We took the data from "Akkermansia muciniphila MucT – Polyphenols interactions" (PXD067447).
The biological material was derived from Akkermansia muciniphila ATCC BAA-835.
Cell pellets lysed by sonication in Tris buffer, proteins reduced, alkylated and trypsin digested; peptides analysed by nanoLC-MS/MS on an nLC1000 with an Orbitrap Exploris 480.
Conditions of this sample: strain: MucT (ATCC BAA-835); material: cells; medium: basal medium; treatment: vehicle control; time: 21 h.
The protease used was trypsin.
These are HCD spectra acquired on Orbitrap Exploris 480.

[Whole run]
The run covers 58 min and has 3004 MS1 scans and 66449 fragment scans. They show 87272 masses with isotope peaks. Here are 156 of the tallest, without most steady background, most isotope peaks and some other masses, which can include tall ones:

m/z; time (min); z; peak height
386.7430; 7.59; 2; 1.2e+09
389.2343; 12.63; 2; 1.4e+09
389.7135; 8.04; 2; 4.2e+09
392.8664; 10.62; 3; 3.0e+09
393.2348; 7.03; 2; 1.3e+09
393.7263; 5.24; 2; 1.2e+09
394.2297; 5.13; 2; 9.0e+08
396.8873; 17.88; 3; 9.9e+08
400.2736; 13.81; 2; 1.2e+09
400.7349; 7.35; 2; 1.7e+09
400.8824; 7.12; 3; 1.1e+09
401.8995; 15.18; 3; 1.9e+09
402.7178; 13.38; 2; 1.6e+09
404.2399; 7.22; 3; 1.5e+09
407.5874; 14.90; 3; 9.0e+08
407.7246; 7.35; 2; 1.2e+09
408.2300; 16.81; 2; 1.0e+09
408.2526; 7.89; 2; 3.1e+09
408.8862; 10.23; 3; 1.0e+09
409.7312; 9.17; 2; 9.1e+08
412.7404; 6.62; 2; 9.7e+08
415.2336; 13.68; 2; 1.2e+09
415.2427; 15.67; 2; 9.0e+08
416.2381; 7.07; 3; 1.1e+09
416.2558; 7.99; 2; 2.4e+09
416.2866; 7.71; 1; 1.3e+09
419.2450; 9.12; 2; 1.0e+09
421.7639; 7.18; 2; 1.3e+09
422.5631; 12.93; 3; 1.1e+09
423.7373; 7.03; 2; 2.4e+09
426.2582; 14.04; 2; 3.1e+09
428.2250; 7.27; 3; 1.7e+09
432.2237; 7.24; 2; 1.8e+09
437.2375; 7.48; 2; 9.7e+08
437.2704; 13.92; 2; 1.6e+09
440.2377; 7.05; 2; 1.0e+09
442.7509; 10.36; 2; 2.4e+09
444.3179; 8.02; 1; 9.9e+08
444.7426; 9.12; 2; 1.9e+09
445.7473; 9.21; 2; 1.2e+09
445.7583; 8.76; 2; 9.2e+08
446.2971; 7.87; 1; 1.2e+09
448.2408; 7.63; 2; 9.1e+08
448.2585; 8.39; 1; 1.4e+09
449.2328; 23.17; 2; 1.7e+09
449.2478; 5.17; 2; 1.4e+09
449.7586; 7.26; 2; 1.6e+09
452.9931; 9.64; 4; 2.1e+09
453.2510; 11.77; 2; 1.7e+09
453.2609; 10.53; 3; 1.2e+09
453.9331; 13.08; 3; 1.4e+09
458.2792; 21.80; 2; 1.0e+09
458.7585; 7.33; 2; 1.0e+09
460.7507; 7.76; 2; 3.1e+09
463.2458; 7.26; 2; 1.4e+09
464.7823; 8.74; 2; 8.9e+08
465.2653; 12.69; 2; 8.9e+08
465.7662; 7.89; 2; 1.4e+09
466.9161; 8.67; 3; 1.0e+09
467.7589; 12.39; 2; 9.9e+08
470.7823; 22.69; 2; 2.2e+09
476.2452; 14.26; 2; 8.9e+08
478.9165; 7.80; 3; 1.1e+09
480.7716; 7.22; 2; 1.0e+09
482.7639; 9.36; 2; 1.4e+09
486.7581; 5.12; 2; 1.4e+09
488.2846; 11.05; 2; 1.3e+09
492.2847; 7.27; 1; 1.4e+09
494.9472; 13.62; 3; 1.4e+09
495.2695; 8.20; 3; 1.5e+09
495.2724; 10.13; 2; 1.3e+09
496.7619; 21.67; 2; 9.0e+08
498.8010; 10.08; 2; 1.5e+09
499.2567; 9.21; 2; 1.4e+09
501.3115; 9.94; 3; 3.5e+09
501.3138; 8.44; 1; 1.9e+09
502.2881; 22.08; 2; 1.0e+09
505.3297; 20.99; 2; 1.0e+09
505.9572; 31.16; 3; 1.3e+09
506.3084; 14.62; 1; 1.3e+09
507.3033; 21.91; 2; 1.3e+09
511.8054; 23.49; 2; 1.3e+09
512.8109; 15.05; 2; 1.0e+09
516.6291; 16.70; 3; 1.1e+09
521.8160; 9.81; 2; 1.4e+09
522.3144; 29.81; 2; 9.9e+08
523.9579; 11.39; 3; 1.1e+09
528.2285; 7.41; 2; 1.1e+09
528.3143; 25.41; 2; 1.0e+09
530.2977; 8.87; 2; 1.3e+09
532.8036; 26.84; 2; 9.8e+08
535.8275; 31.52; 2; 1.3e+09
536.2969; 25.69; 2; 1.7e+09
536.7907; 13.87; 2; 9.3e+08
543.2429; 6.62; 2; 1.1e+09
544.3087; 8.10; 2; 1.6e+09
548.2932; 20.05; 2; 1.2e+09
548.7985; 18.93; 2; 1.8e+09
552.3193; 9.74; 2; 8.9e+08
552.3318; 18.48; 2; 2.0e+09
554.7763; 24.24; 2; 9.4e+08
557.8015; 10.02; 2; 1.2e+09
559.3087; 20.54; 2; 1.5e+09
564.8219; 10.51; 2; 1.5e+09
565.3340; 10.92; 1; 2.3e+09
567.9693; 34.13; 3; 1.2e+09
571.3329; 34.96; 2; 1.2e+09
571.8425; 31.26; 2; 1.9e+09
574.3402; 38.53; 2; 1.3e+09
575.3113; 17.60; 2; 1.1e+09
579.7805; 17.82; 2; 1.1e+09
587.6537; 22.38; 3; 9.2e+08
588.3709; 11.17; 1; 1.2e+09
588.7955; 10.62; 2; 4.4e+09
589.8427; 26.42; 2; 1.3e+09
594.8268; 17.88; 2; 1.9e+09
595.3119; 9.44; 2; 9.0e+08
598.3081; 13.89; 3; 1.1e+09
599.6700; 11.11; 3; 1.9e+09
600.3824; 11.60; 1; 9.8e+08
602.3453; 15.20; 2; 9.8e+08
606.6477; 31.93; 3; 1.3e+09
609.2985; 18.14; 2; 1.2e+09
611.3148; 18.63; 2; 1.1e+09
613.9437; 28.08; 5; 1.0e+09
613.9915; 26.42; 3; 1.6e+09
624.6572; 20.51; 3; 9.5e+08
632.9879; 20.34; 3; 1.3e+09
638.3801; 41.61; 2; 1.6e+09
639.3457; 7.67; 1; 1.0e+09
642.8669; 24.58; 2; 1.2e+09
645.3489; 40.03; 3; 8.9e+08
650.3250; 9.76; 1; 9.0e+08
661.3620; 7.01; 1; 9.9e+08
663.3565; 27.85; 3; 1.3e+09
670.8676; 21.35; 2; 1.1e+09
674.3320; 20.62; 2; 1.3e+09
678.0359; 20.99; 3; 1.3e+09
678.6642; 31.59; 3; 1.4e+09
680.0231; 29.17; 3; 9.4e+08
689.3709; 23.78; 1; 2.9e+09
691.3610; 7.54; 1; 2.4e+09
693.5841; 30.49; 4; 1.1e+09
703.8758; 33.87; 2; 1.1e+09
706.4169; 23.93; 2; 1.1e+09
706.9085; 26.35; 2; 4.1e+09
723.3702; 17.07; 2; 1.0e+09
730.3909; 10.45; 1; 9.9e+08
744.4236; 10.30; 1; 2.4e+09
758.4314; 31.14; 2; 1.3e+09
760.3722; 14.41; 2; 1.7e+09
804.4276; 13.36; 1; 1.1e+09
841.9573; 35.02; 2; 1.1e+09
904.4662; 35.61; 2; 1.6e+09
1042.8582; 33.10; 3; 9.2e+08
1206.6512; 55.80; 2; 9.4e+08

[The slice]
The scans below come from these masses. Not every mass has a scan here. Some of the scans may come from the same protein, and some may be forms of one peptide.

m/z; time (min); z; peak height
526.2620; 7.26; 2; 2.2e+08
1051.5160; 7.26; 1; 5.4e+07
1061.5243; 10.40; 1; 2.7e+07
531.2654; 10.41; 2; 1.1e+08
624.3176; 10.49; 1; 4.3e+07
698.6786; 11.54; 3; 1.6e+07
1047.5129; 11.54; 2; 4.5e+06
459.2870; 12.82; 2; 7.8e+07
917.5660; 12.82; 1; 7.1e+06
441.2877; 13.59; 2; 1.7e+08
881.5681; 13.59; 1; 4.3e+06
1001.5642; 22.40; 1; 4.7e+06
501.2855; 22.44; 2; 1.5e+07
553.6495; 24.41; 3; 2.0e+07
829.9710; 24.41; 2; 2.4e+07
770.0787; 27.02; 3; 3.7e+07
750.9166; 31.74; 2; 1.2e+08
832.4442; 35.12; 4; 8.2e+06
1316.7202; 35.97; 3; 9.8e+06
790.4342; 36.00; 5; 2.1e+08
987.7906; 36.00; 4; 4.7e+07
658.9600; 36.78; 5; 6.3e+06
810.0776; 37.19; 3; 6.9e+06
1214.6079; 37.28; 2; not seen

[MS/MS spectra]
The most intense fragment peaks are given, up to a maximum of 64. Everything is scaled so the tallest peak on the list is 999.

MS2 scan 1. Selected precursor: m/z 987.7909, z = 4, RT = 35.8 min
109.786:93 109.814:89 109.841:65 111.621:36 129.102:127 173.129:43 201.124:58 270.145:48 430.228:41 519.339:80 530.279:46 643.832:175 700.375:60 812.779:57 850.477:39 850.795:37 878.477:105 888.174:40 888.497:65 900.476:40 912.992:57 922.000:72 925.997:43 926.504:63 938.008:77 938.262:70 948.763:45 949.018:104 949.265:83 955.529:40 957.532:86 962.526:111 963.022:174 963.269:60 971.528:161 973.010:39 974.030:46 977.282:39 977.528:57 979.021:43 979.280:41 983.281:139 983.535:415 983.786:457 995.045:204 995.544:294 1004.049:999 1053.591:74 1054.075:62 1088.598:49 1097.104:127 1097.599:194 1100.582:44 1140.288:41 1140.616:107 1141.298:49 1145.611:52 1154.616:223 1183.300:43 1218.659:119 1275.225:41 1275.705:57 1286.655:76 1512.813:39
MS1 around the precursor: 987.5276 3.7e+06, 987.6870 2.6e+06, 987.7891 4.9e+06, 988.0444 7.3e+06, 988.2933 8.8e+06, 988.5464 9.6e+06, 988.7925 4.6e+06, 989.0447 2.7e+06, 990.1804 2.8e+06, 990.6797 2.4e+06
Putative peptide: VTSLEKNQTVADIIKDSVPSGMSIQPGDRVQLLRPR
Assignment confidence: probable
Annotation:
| m/z | ion |
|---|---|
| 173.129 | a2 |
| 201.124 | b2 |
| 270.145 | b3-H2O |
| 430.228 | int. KDSV |
| 519.339 | y8++ |
| 530.279 | b5 |
| 643.832 | b12++ |
| 700.375 | b13++ |
| 812.779 | y22+++ |
| 850.477 | y23+++ |
| 878.477 | b16++ |
| 888.174 | y24+++ |
| 900.476 | b8 |
| 912.992 | b17-H2O++ |
| 922.000 | b17++ |
| 926.504 | y25+++ |
| 955.529 | y17++ |
| 962.526 | b18-H2O++ |
| 963.022 | b18-NH3++ |
| 971.528 | b18++ |
| 983.281 | prec-H2O++++ |
| 983.535 | prec-NH3++++ |
| 983.786 | prec-NH3++++ isotope |
| 995.045 | y18-H2O++ |
| 995.544 | y18-NH3++ |
| 1004.049 | y18++ |
| 1053.591 | y19++ |
| 1088.598 | y20-NH3++ |
| 1097.104 | y20++ |
| 1097.599 | y30+++ |
| 1100.582 | b10 |
| 1140.288 | y31+++ |
| 1140.616 | y31+++ isotope |
| 1145.611 | y21-H2O++ |
| 1154.616 | y21++ |
| 1183.300 | y32+++ |
| 1218.659 | y22++ |
| 1275.225 | y23++ |
| 1286.655 | b12 |
| 1512.813 | b14 |

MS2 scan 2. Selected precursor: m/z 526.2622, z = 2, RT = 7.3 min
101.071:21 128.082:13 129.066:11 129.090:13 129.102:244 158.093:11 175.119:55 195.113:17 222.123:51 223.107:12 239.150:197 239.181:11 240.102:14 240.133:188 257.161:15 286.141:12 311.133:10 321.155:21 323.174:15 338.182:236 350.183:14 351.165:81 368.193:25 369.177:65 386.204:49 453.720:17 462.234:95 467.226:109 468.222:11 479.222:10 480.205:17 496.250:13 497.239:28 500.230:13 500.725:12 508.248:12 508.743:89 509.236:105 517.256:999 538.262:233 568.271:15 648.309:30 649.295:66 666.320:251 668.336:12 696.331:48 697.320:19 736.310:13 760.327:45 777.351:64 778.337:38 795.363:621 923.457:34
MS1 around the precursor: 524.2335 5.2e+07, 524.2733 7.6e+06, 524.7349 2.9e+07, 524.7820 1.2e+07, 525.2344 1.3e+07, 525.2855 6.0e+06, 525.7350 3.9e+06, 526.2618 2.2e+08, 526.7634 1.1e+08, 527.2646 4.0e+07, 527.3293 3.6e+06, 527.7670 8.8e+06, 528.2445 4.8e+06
Putative peptide: QKEQAEYR
Assignment confidence: secure
Annotation:
| m/z | ion |
|---|---|
| 101.071 | a1 |
| 158.093 | y1-NH3 |
| 175.119 | y1 |
| 239.150 | b2-H2O |
| 240.133 | b2-NH3 |
| 257.161 | b2 |
| 321.155 | y2-NH3 |
| 338.182 | y2 |
| 368.193 | b3-H2O |
| 369.177 | b3-NH3 |
| 386.204 | b3 |
| 453.720 | y7-NH3++ |
| 462.234 | y7++ |
| 467.226 | y3 |
| 496.250 | b4-H2O |
| 497.239 | b4-NH3 |
| 517.256 | prec-H2O++ |
| 538.262 | y4 |
| 568.271 | b5-NH3 |
| 648.309 | y5-H2O |
| 649.295 | y5-NH3 |
| 666.320 | y5 |
| 696.331 | b6-H2O |
| 697.320 | b6-NH3 |
| 777.351 | y6-H2O |
| 778.337 | y6-NH3 |
| 795.363 | y6 |
| 923.457 | y7 |

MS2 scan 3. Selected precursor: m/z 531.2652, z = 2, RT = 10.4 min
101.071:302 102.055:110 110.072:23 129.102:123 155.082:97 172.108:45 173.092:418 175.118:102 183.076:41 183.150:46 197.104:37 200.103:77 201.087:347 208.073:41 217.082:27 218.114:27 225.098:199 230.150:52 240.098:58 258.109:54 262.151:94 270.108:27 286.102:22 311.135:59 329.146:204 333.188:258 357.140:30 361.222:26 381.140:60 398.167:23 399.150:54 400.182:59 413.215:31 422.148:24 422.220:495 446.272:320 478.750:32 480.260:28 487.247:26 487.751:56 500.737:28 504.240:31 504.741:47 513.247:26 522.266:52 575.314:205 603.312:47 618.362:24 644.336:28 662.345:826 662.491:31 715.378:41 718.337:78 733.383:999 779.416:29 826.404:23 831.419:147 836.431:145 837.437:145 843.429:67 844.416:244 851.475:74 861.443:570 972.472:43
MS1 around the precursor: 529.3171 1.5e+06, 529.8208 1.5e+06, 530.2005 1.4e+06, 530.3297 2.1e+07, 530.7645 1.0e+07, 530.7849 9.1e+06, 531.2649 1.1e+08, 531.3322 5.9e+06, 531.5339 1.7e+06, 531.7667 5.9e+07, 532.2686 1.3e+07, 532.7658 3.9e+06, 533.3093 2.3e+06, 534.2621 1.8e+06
Putative peptide: AEQASELASR
Assignment confidence: secure
Annotation:
| m/z | ion |
|---|---|
| 101.071 | imm. Q |
| 102.055 | imm. E |
| 172.108 | int. QA-CO |
| 173.092 | a2 |
| 175.118 | y1 |
| 183.076 | b2-H2O |
| 200.103 | int. QA |
| 201.087 | b2 |
| 217.082 | int. SE |
| 240.098 | int. EQ-H2O |
| 258.109 | int. EQ |
| 262.151 | y2 |
| 311.135 | b3-H2O |
| 329.146 | b3 |
| 333.188 | y3 |
| 400.182 | b4 |
| 422.220 | y8-H2O++ |
| 446.272 | y4 |
| 575.314 | y5 |
| 644.336 | y6-H2O |
| 662.345 | y6 |
| 715.378 | y7-H2O |
| 733.383 | y7 |
| 843.429 | y8-H2O |
| 844.416 | y8-NH3 |
| 861.443 | y8 |
| 972.472 | y9-H2O |

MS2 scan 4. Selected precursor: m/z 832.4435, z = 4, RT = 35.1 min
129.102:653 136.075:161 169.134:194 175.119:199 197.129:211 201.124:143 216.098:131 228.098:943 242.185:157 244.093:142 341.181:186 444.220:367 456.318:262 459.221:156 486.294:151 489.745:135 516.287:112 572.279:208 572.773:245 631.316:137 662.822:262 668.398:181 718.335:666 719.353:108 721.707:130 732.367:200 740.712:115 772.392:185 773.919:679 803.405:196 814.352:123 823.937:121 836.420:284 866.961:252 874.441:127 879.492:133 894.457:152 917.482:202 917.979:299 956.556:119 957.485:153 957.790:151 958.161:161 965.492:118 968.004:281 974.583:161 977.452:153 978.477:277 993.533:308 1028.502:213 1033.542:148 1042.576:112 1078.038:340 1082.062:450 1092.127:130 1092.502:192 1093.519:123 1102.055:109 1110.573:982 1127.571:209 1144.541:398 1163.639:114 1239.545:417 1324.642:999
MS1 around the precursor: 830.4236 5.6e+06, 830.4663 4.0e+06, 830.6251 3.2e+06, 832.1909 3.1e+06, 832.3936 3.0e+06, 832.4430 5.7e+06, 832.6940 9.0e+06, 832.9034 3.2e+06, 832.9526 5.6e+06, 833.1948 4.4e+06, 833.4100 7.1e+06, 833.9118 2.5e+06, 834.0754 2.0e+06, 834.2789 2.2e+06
Putative peptide: KITIPDPNNIGPMTTWPPRKPGAIYMGGFR isolated at M+1
Assignment confidence: probable
Annotation:
| m/z | ion |
|---|---|
| 136.075 | imm. Y |
| 175.119 | y1 |
| 242.185 | b2 |
| 456.318 | b4 |
| 516.287 | y14+++ |
| 668.398 | b6 |
| 721.707 | y19+++ |
| 740.712 | y20+++ |
| 773.919 | y14++ |
| 866.961 | y15++ |
| 879.492 | b8 |
| 917.482 | y16++ |
| 917.979 | y16++ isotope |
| 957.485 | y26+++ |
| 968.004 | y17++ |
| 993.533 | b9 |
| 1033.542 | y18++ |
| 1082.062 | y19++ |
| 1102.055 | y20-NH3++ |
| 1110.573 | y20++ |
| 1163.639 | b11 |

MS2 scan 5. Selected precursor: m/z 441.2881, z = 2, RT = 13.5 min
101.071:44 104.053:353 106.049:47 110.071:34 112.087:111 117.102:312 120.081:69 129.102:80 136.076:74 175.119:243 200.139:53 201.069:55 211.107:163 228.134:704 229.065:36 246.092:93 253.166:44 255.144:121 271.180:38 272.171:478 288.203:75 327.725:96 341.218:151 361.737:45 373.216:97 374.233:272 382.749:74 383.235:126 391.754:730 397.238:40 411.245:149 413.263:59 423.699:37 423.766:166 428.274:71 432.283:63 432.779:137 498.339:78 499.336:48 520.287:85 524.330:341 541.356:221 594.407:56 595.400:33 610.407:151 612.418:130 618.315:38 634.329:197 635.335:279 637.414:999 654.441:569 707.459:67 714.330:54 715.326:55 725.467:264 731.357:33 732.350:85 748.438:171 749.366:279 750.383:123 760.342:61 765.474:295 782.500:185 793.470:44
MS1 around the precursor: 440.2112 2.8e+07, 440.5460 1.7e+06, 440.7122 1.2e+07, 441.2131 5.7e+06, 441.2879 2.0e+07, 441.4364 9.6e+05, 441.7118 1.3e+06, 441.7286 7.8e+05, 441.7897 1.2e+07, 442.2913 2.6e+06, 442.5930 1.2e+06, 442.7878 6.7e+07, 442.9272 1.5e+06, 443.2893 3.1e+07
Putative peptide: VQLLRPR
Assignment confidence: secure
Annotation:
| m/z | ion |
|---|---|
| 101.071 | imm. Q |
| 112.087 | imm. R-NH3 |
| 175.119 | y1 |
| 200.139 | a2 |
| 211.107 | b2-NH3 |
| 228.134 | b2 |
| 255.144 | y2-NH3 |
| 271.180 | y4++ |
| 272.171 | y2 |
| 327.725 | y5++ |
| 341.218 | b3 |
| 383.235 | y6-NH3++ |
| 391.754 | y6++ |
| 411.245 | y3-NH3 |
| 428.274 | y3 |
| 432.283 | prec-H2O++ |
| 432.779 | prec-NH3++ |
| 524.330 | y4-NH3 |
| 541.356 | y4 |
| 610.407 | b5 |
| 637.414 | y5-NH3 |
| 654.441 | y5 |
| 707.459 | b6 |
| 765.474 | y6-NH3 |
| 782.500 | y6 |

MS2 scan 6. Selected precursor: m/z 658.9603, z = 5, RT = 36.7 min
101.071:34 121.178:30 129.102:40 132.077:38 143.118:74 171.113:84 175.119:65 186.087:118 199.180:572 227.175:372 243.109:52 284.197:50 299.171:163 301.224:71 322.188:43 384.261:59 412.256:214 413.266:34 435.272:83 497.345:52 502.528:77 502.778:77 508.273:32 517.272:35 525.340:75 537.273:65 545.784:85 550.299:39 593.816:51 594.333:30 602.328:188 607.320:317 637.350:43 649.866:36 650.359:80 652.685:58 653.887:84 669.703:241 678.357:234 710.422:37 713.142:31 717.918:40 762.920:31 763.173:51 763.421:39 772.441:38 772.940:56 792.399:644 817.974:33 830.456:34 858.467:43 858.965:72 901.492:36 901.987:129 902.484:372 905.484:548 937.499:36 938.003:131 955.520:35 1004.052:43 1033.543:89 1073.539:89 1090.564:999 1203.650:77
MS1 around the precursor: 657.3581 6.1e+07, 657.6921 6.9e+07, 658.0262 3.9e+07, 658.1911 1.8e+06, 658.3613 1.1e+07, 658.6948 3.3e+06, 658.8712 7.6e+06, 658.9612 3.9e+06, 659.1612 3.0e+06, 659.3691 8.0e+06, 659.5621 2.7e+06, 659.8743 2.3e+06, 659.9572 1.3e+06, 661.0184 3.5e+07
Compared with scan 1, the neutral mass is about 657.37 Da lighter. The peaks in common include that scan's y17++ and y18++. Shifted by that mass: that scan's b8 to 243.109 (b2 here).
Putative peptide: NQTVADIIKDSVPSGMSIQPGDRVQLLRPR
Assignment confidence: uncertain
Annotation:
| m/z | ion |
|---|---|
| 101.071 | imm. Q |
| 175.119 | y1 |
| 243.109 | b2 |
| 637.350 | y17+++ |
| 653.887 | y11++ |
| 669.703 | y18+++ |
| 717.918 | y12++ |
| 817.974 | y14++ |
| 955.520 | y17++ |
| 1004.052 | y18++ |

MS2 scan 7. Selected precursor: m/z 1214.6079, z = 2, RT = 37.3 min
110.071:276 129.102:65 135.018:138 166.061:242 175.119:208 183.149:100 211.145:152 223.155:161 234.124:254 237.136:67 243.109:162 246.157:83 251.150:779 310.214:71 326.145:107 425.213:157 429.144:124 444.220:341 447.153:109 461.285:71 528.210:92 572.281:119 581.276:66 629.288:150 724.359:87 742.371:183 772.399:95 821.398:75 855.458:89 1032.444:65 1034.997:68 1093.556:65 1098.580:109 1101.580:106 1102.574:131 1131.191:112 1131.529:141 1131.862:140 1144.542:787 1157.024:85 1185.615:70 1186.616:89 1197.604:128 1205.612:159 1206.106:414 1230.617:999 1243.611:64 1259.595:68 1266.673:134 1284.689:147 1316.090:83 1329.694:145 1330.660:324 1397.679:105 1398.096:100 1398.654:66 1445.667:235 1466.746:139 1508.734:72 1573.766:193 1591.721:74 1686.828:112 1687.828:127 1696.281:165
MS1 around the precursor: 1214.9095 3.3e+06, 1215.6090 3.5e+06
Putative peptide: NQTVADIIKDSVPSGMSIQPGDR
Assignment confidence: secure
Annotation:
| m/z | ion |
|---|---|
| 175.119 | y1 |
| 243.109 | b2 |
| 326.145 | b3-H2O |
| 425.213 | b4-H2O |
| 444.220 | y4 |
| 572.281 | y5 |
| 629.288 | b6 |
| 724.359 | b7-H2O |
| 742.371 | b7 |
| 772.399 | y7 |
| 855.458 | b8 |
| 1093.556 | y21++ |
| 1098.580 | b10 |
| 1144.542 | y11 |
| 1185.615 | b11 |
| 1186.616 | b11 isotope |
| 1205.612 | prec-H2O++ |
| 1206.106 | prec-NH3++ |
| 1243.611 | y12 |
| 1266.673 | b12-H2O |
| 1284.689 | b12 |
| 1330.660 | y13 |
| 1445.667 | y14 |
| 1573.766 | y15 |
| 1686.828 | y16 |
| 1687.828 | y16 isotope |

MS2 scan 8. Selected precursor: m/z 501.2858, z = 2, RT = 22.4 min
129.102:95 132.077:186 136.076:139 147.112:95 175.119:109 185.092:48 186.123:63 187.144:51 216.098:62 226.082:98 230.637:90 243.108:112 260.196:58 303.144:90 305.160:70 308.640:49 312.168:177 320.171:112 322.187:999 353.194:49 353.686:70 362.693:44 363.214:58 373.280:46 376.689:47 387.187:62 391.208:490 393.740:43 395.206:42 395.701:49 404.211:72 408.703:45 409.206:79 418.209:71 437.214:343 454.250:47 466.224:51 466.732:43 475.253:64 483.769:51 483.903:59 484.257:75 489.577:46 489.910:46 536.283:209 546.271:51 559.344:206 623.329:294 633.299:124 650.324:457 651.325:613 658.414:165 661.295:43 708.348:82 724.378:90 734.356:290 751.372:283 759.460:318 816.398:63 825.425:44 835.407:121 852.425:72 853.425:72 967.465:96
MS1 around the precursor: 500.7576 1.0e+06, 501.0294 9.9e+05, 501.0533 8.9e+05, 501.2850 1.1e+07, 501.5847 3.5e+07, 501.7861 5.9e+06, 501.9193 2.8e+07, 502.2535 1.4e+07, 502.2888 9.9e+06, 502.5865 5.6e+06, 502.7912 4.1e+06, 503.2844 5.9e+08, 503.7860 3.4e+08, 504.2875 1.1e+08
Putative peptide: NQTVADIIK
Assignment confidence: probable
Annotation:
| m/z | ion |
|---|---|
| 129.102 | y1-H2O |
| 147.112 | y1 |
| 226.082 | b2-NH3 |
| 243.108 | b2 |
| 260.196 | y2 |
| 373.280 | y3 |
| 559.344 | y5 |
| 658.414 | y6 |
| 759.460 | y7 |
Likely interfering peptide: YRAPYTTNVDFR (3+, m/z 501.58): y1 175.119, b2 320.171, y2 322.187, b3 391.208, y3 437.214, y4 536.283, y5 650.324, b5 651.325, y6 751.372, y7 852.425, b7 853.425, b8 967.465

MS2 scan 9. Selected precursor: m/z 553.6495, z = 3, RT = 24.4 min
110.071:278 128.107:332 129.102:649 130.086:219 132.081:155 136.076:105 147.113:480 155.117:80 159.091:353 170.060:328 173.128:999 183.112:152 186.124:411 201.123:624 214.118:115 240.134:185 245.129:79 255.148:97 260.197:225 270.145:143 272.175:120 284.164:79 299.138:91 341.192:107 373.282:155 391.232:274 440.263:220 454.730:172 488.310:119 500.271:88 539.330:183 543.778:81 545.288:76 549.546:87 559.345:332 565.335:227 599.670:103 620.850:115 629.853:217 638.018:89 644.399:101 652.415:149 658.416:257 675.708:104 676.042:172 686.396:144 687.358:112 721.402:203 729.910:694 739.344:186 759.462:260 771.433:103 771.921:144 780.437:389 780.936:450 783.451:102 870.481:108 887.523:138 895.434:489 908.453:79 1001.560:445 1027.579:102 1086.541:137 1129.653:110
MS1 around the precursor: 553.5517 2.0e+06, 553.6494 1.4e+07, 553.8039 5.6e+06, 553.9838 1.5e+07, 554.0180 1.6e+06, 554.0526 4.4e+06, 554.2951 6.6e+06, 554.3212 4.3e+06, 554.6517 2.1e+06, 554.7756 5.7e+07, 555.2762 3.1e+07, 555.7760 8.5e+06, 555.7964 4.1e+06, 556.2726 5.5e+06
Relative to scan 8, this peptide measures about 657.37 Da heavier. Shared peaks include scan 8's y1, y2, y3, y5, y6 and y7.
Putative peptide: VTSLEKNQTVADIIK
Assignment confidence: secure
Annotation:
| m/z | ion |
|---|---|
| 129.102 | y1-H2O |
| 130.086 | y1-NH3 |
| 147.113 | y1 |
| 173.128 | a2 |
| 183.112 | b2-H2O |
| 201.123 | b2 |
| 260.197 | y2 |
| 270.145 | b3-H2O |
| 373.282 | y3 |
| 488.310 | y4 |
| 559.345 | y5 |
| 565.335 | y10++ |
| 620.850 | y11-H2O++ |
| 629.853 | y11++ |
| 658.416 | y6 |
| 686.396 | y12++ |
| 721.402 | y13-NH3++ |
| 729.910 | y13++ |
| 759.462 | y7 |
| 771.433 | y14-H2O++ |
| 771.921 | y14-NH3++ |
| 780.437 | y14++ |
| 780.936 | y14++ isotope |
| 887.523 | y8 |
| 1001.560 | y9 |
| 1129.653 | y10 |
Likely interfering peptide: WLDQRDKNKPFMLVVGHK (4+, m/z 553.55): y3 341.192, y4 440.263, y5 539.330, y6 652.415, y7 783.451, y9 1027.579

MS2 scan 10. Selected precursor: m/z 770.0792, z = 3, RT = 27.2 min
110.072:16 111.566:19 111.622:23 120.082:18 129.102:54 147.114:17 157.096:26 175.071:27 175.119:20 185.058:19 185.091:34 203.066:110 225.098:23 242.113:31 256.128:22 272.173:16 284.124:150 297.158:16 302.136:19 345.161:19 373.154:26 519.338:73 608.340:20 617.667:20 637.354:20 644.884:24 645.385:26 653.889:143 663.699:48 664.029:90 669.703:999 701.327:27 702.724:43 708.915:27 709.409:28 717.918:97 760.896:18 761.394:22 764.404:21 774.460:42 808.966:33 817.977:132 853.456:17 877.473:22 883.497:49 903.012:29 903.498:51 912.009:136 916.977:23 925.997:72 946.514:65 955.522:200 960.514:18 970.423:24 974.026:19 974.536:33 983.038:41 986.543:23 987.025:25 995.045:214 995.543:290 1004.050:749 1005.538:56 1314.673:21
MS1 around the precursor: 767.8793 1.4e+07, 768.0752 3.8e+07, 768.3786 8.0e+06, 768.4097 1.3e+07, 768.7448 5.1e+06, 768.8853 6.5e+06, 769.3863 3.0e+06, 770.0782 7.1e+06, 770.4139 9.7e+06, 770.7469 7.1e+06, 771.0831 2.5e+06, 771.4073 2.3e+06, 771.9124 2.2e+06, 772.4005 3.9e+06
Compared with scan 1, this peptide measures about 1639.92 Da lighter. Shared peaks include that scan's y8++, y17++ and y18++.
Putative peptide: DSVPSGMSIQPGDRVQLLRPR
Assignment confidence: secure
Annotation:
| m/z | ion |
|---|---|
| 157.096 | int. PS-CO |
| 175.071 | a2 |
| 175.119 | y1 |
| 185.058 | b2-H2O |
| 185.091 | int. PS |
| 203.066 | b2 |
| 242.113 | int. PSG |
| 272.173 | y2 |
| 284.124 | b3-H2O |
| 302.136 | b3 |
| 373.154 | int. PSGM |
| 519.338 | y8++ |
| 644.884 | y11-H2O++ |
| 645.385 | y11-H2O++ isotope |
| 653.889 | y11++ |
| 669.703 | y18+++ |
| 702.724 | y19+++ |
| 708.915 | y12-H2O++ |
| 709.409 | y12-NH3++ |
| 717.918 | y12++ |
| 764.404 | prec-NH3+++ |
| 774.460 | y13++ |
| 808.966 | y14-H2O++ |
| 817.977 | y14++ |
| 883.497 | y15++ |
| 903.498 | y16-NH3++ |
| 912.009 | y16++ |
| 946.514 | y17-H2O++ |
| 955.522 | y17++ |
| 995.045 | y18-H2O++ |
| 995.543 | y18-NH3++ |
| 1004.050 | y18++ |

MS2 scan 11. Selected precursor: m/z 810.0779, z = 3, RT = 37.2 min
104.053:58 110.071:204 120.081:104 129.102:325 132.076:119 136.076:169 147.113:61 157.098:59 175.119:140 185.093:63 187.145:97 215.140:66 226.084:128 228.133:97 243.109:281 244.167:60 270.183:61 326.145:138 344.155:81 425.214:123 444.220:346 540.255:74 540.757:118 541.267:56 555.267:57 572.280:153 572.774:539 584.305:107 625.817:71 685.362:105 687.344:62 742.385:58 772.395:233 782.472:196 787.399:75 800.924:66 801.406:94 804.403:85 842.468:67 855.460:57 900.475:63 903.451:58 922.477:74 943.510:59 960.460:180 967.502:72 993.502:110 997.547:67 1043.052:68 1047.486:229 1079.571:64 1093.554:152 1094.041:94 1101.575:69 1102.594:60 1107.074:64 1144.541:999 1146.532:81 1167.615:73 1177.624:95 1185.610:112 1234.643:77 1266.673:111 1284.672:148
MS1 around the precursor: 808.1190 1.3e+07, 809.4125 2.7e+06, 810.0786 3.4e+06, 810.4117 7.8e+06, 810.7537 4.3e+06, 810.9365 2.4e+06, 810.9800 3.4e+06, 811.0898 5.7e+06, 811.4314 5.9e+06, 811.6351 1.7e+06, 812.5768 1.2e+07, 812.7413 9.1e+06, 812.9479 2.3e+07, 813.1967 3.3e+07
The same neutral mass as scan 7, in a different charge state and at about the same time. Recurring here: that scan's b11, b12, y1, y4, y5, y7, y11 and y21++.
Putative peptide: NQTVADIIKDSVPSGMSIQPGDR
Assignment confidence: secure
Annotation:
| m/z | ion |
|---|---|
| 104.053 | imm. M |
| 157.098 | int. PS-CO |
| 175.119 | y1 |
| 185.093 | int. PS |
| 226.084 | b2-NH3 |
| 243.109 | b2 |
| 326.145 | b3-H2O |
| 344.155 | b3 |
| 425.214 | b4-H2O |
| 444.220 | y4 |
| 572.280 | y5 |
| 572.774 | y11++ |
| 584.305 | b11-H2O++ |
| 685.362 | y6 |
| 742.385 | b7 |
| 772.395 | y7 |
| 787.399 | y15++ |
| 804.403 | prec-NH3+++ |
| 855.460 | b8 |
| 900.475 | y17++ |
| 903.451 | y8 |
| 960.460 | y9 |
| 993.502 | y19++ |
| 1043.052 | y20++ |
| 1047.486 | y10 |
| 1093.554 | y21++ |
| 1144.541 | y11 |
| 1167.615 | b11-H2O |
| 1185.610 | b11 |
| 1266.673 | b12-H2O |
| 1284.672 | b12 |

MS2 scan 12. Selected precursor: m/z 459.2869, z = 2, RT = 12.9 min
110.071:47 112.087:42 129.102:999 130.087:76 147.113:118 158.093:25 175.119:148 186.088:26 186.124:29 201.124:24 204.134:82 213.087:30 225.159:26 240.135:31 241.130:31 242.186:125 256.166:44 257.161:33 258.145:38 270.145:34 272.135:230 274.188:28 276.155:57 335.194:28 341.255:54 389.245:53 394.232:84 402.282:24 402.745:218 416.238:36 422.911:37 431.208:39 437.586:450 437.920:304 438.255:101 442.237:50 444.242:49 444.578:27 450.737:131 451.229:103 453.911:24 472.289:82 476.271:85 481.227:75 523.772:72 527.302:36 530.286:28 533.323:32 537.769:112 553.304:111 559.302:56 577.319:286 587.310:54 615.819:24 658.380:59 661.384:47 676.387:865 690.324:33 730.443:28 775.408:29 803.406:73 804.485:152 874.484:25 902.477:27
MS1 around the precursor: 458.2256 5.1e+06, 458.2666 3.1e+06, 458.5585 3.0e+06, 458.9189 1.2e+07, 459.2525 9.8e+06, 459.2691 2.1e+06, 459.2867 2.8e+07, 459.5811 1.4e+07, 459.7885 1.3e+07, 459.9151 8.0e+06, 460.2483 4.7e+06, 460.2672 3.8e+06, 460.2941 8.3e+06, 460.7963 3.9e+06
Putative peptide: LKVTSLEK
Assignment confidence: secure
Annotation:
| m/z | ion |
|---|---|
| 129.102 | y1-H2O |
| 130.087 | y1-NH3 |
| 147.113 | y1 |
| 225.159 | b2-NH3 |
| 242.186 | b2 |
| 256.166 | b5-H2O++ |
| 258.145 | y2-H2O |
| 276.155 | y2 |
| 341.255 | b3 |
| 394.232 | y7-NH3++ |
| 402.745 | y7++ |
| 476.271 | y4 |
| 559.302 | y5-H2O |
| 577.319 | y5 |
| 658.380 | y6-H2O |
| 676.387 | y6 |
| 804.485 | y7 |

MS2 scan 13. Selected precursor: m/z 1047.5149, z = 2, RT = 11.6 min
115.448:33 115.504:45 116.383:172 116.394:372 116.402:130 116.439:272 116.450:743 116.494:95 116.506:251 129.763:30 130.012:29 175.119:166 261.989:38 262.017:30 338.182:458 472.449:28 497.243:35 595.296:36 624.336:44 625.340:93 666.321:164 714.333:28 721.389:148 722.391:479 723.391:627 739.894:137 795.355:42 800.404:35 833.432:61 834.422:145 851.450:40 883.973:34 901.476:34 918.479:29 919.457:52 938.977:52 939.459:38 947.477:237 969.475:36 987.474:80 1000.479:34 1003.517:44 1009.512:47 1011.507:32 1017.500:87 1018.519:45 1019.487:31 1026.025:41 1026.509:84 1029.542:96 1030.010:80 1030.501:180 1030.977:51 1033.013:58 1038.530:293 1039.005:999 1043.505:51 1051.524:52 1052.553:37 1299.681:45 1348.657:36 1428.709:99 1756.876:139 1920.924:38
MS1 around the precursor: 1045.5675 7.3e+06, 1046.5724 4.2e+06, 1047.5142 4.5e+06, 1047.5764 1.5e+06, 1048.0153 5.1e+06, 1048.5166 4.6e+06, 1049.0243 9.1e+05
Relative to scan 2, the neutral mass is about 1042.51 Da heavier. Recurring here: scan 2's y1, y2, y5 and y6. Shifted by that mass: scan 2's b2 to 1299.681 (b12 here), b3 to 1428.709 (b13 here).
Putative peptide: AEQASELASRQKEQAEYR
Assignment confidence: probable
Annotation:
| m/z | ion |
|---|---|
| 175.119 | y1 |
| 338.182 | y2 |
| 595.296 | y9-H2O++ |
| 666.321 | y5 |
| 739.894 | y12++ |
| 795.355 | y6 |
| 938.977 | y16-NH3++ |
| 947.477 | y16++ |
| 1039.005 | prec-NH3++ |
| 1043.505 | b10 |
| 1051.524 | y8 |
| 1299.681 | b12 |
| 1348.657 | y11-NH3 |
| 1428.709 | b13 |
| 1756.876 | b16 |

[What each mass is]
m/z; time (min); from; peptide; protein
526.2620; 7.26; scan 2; QKEQAEYR; Uncharacterized protein (B2URH0)
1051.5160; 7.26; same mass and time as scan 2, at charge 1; QKEQAEYR; Uncharacterized protein (B2URH0)
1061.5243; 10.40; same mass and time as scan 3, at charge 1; AEQASELASR; Uncharacterized protein (B2URH0)
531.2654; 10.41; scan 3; AEQASELASR; Uncharacterized protein (B2URH0)
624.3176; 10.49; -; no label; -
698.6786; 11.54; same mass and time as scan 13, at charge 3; AEQASELASRQKEQAEYR; Uncharacterized protein (B2URH0)
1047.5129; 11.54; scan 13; AEQASELASRQKEQAEYR; Uncharacterized protein (B2URH0)
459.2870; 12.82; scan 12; LKVTSLEK; Uncharacterized protein (B2URH0)
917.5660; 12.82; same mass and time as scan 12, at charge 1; LKVTSLEK; Uncharacterized protein (B2URH0)
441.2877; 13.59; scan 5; VQLLRPR; Uncharacterized protein (B2URH0)
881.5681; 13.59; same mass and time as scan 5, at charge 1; VQLLRPR; Uncharacterized protein (B2URH0)
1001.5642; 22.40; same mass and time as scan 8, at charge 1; NQTVADIIK; Uncharacterized protein (B2URH0)
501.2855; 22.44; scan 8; NQTVADIIK; Uncharacterized protein (B2URH0)
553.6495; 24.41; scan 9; VTSLEKNQTVADIIK; Uncharacterized protein (B2URH0)
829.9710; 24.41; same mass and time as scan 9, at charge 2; VTSLEKNQTVADIIK; Uncharacterized protein (B2URH0)
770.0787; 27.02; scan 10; DSVPSGMSIQPGDRVQLLRPR; Uncharacterized protein (B2URH0)
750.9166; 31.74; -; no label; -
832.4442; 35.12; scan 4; KITIPDPNNIGPMTTWPPRKPGAIYMGGFR isolated at M+1; Amuc_0017
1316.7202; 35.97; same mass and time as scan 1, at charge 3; VTSLEKNQTVADIIKDSVPSGMSIQPGDRVQLLRPR; Uncharacterized protein (B2URH0)
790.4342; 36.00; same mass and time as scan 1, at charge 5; VTSLEKNQTVADIIKDSVPSGMSIQPGDRVQLLRPR; Uncharacterized protein (B2URH0)
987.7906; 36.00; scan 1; VTSLEKNQTVADIIKDSVPSGMSIQPGDRVQLLRPR; Uncharacterized protein (B2URH0)
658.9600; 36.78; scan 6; NQTVADIIKDSVPSGMSIQPGDRVQLLRPR (uncertain); Uncharacterized protein (B2URH0), if the peptide is right
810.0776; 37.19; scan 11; NQTVADIIKDSVPSGMSIQPGDR; Uncharacterized protein (B2URH0)
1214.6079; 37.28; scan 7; NQTVADIIKDSVPSGMSIQPGDR; Uncharacterized protein (B2URH0)

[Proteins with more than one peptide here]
- Scans 1, 2, 3, 5, 7, 8, 9, 10, 11, 12 and 13: 10 peptides of Uncharacterized protein (Amuc_1230, B2URH0). These scans cover residues 163-180 and 230-267 of its 271 residues. Scan 6 may belong here too.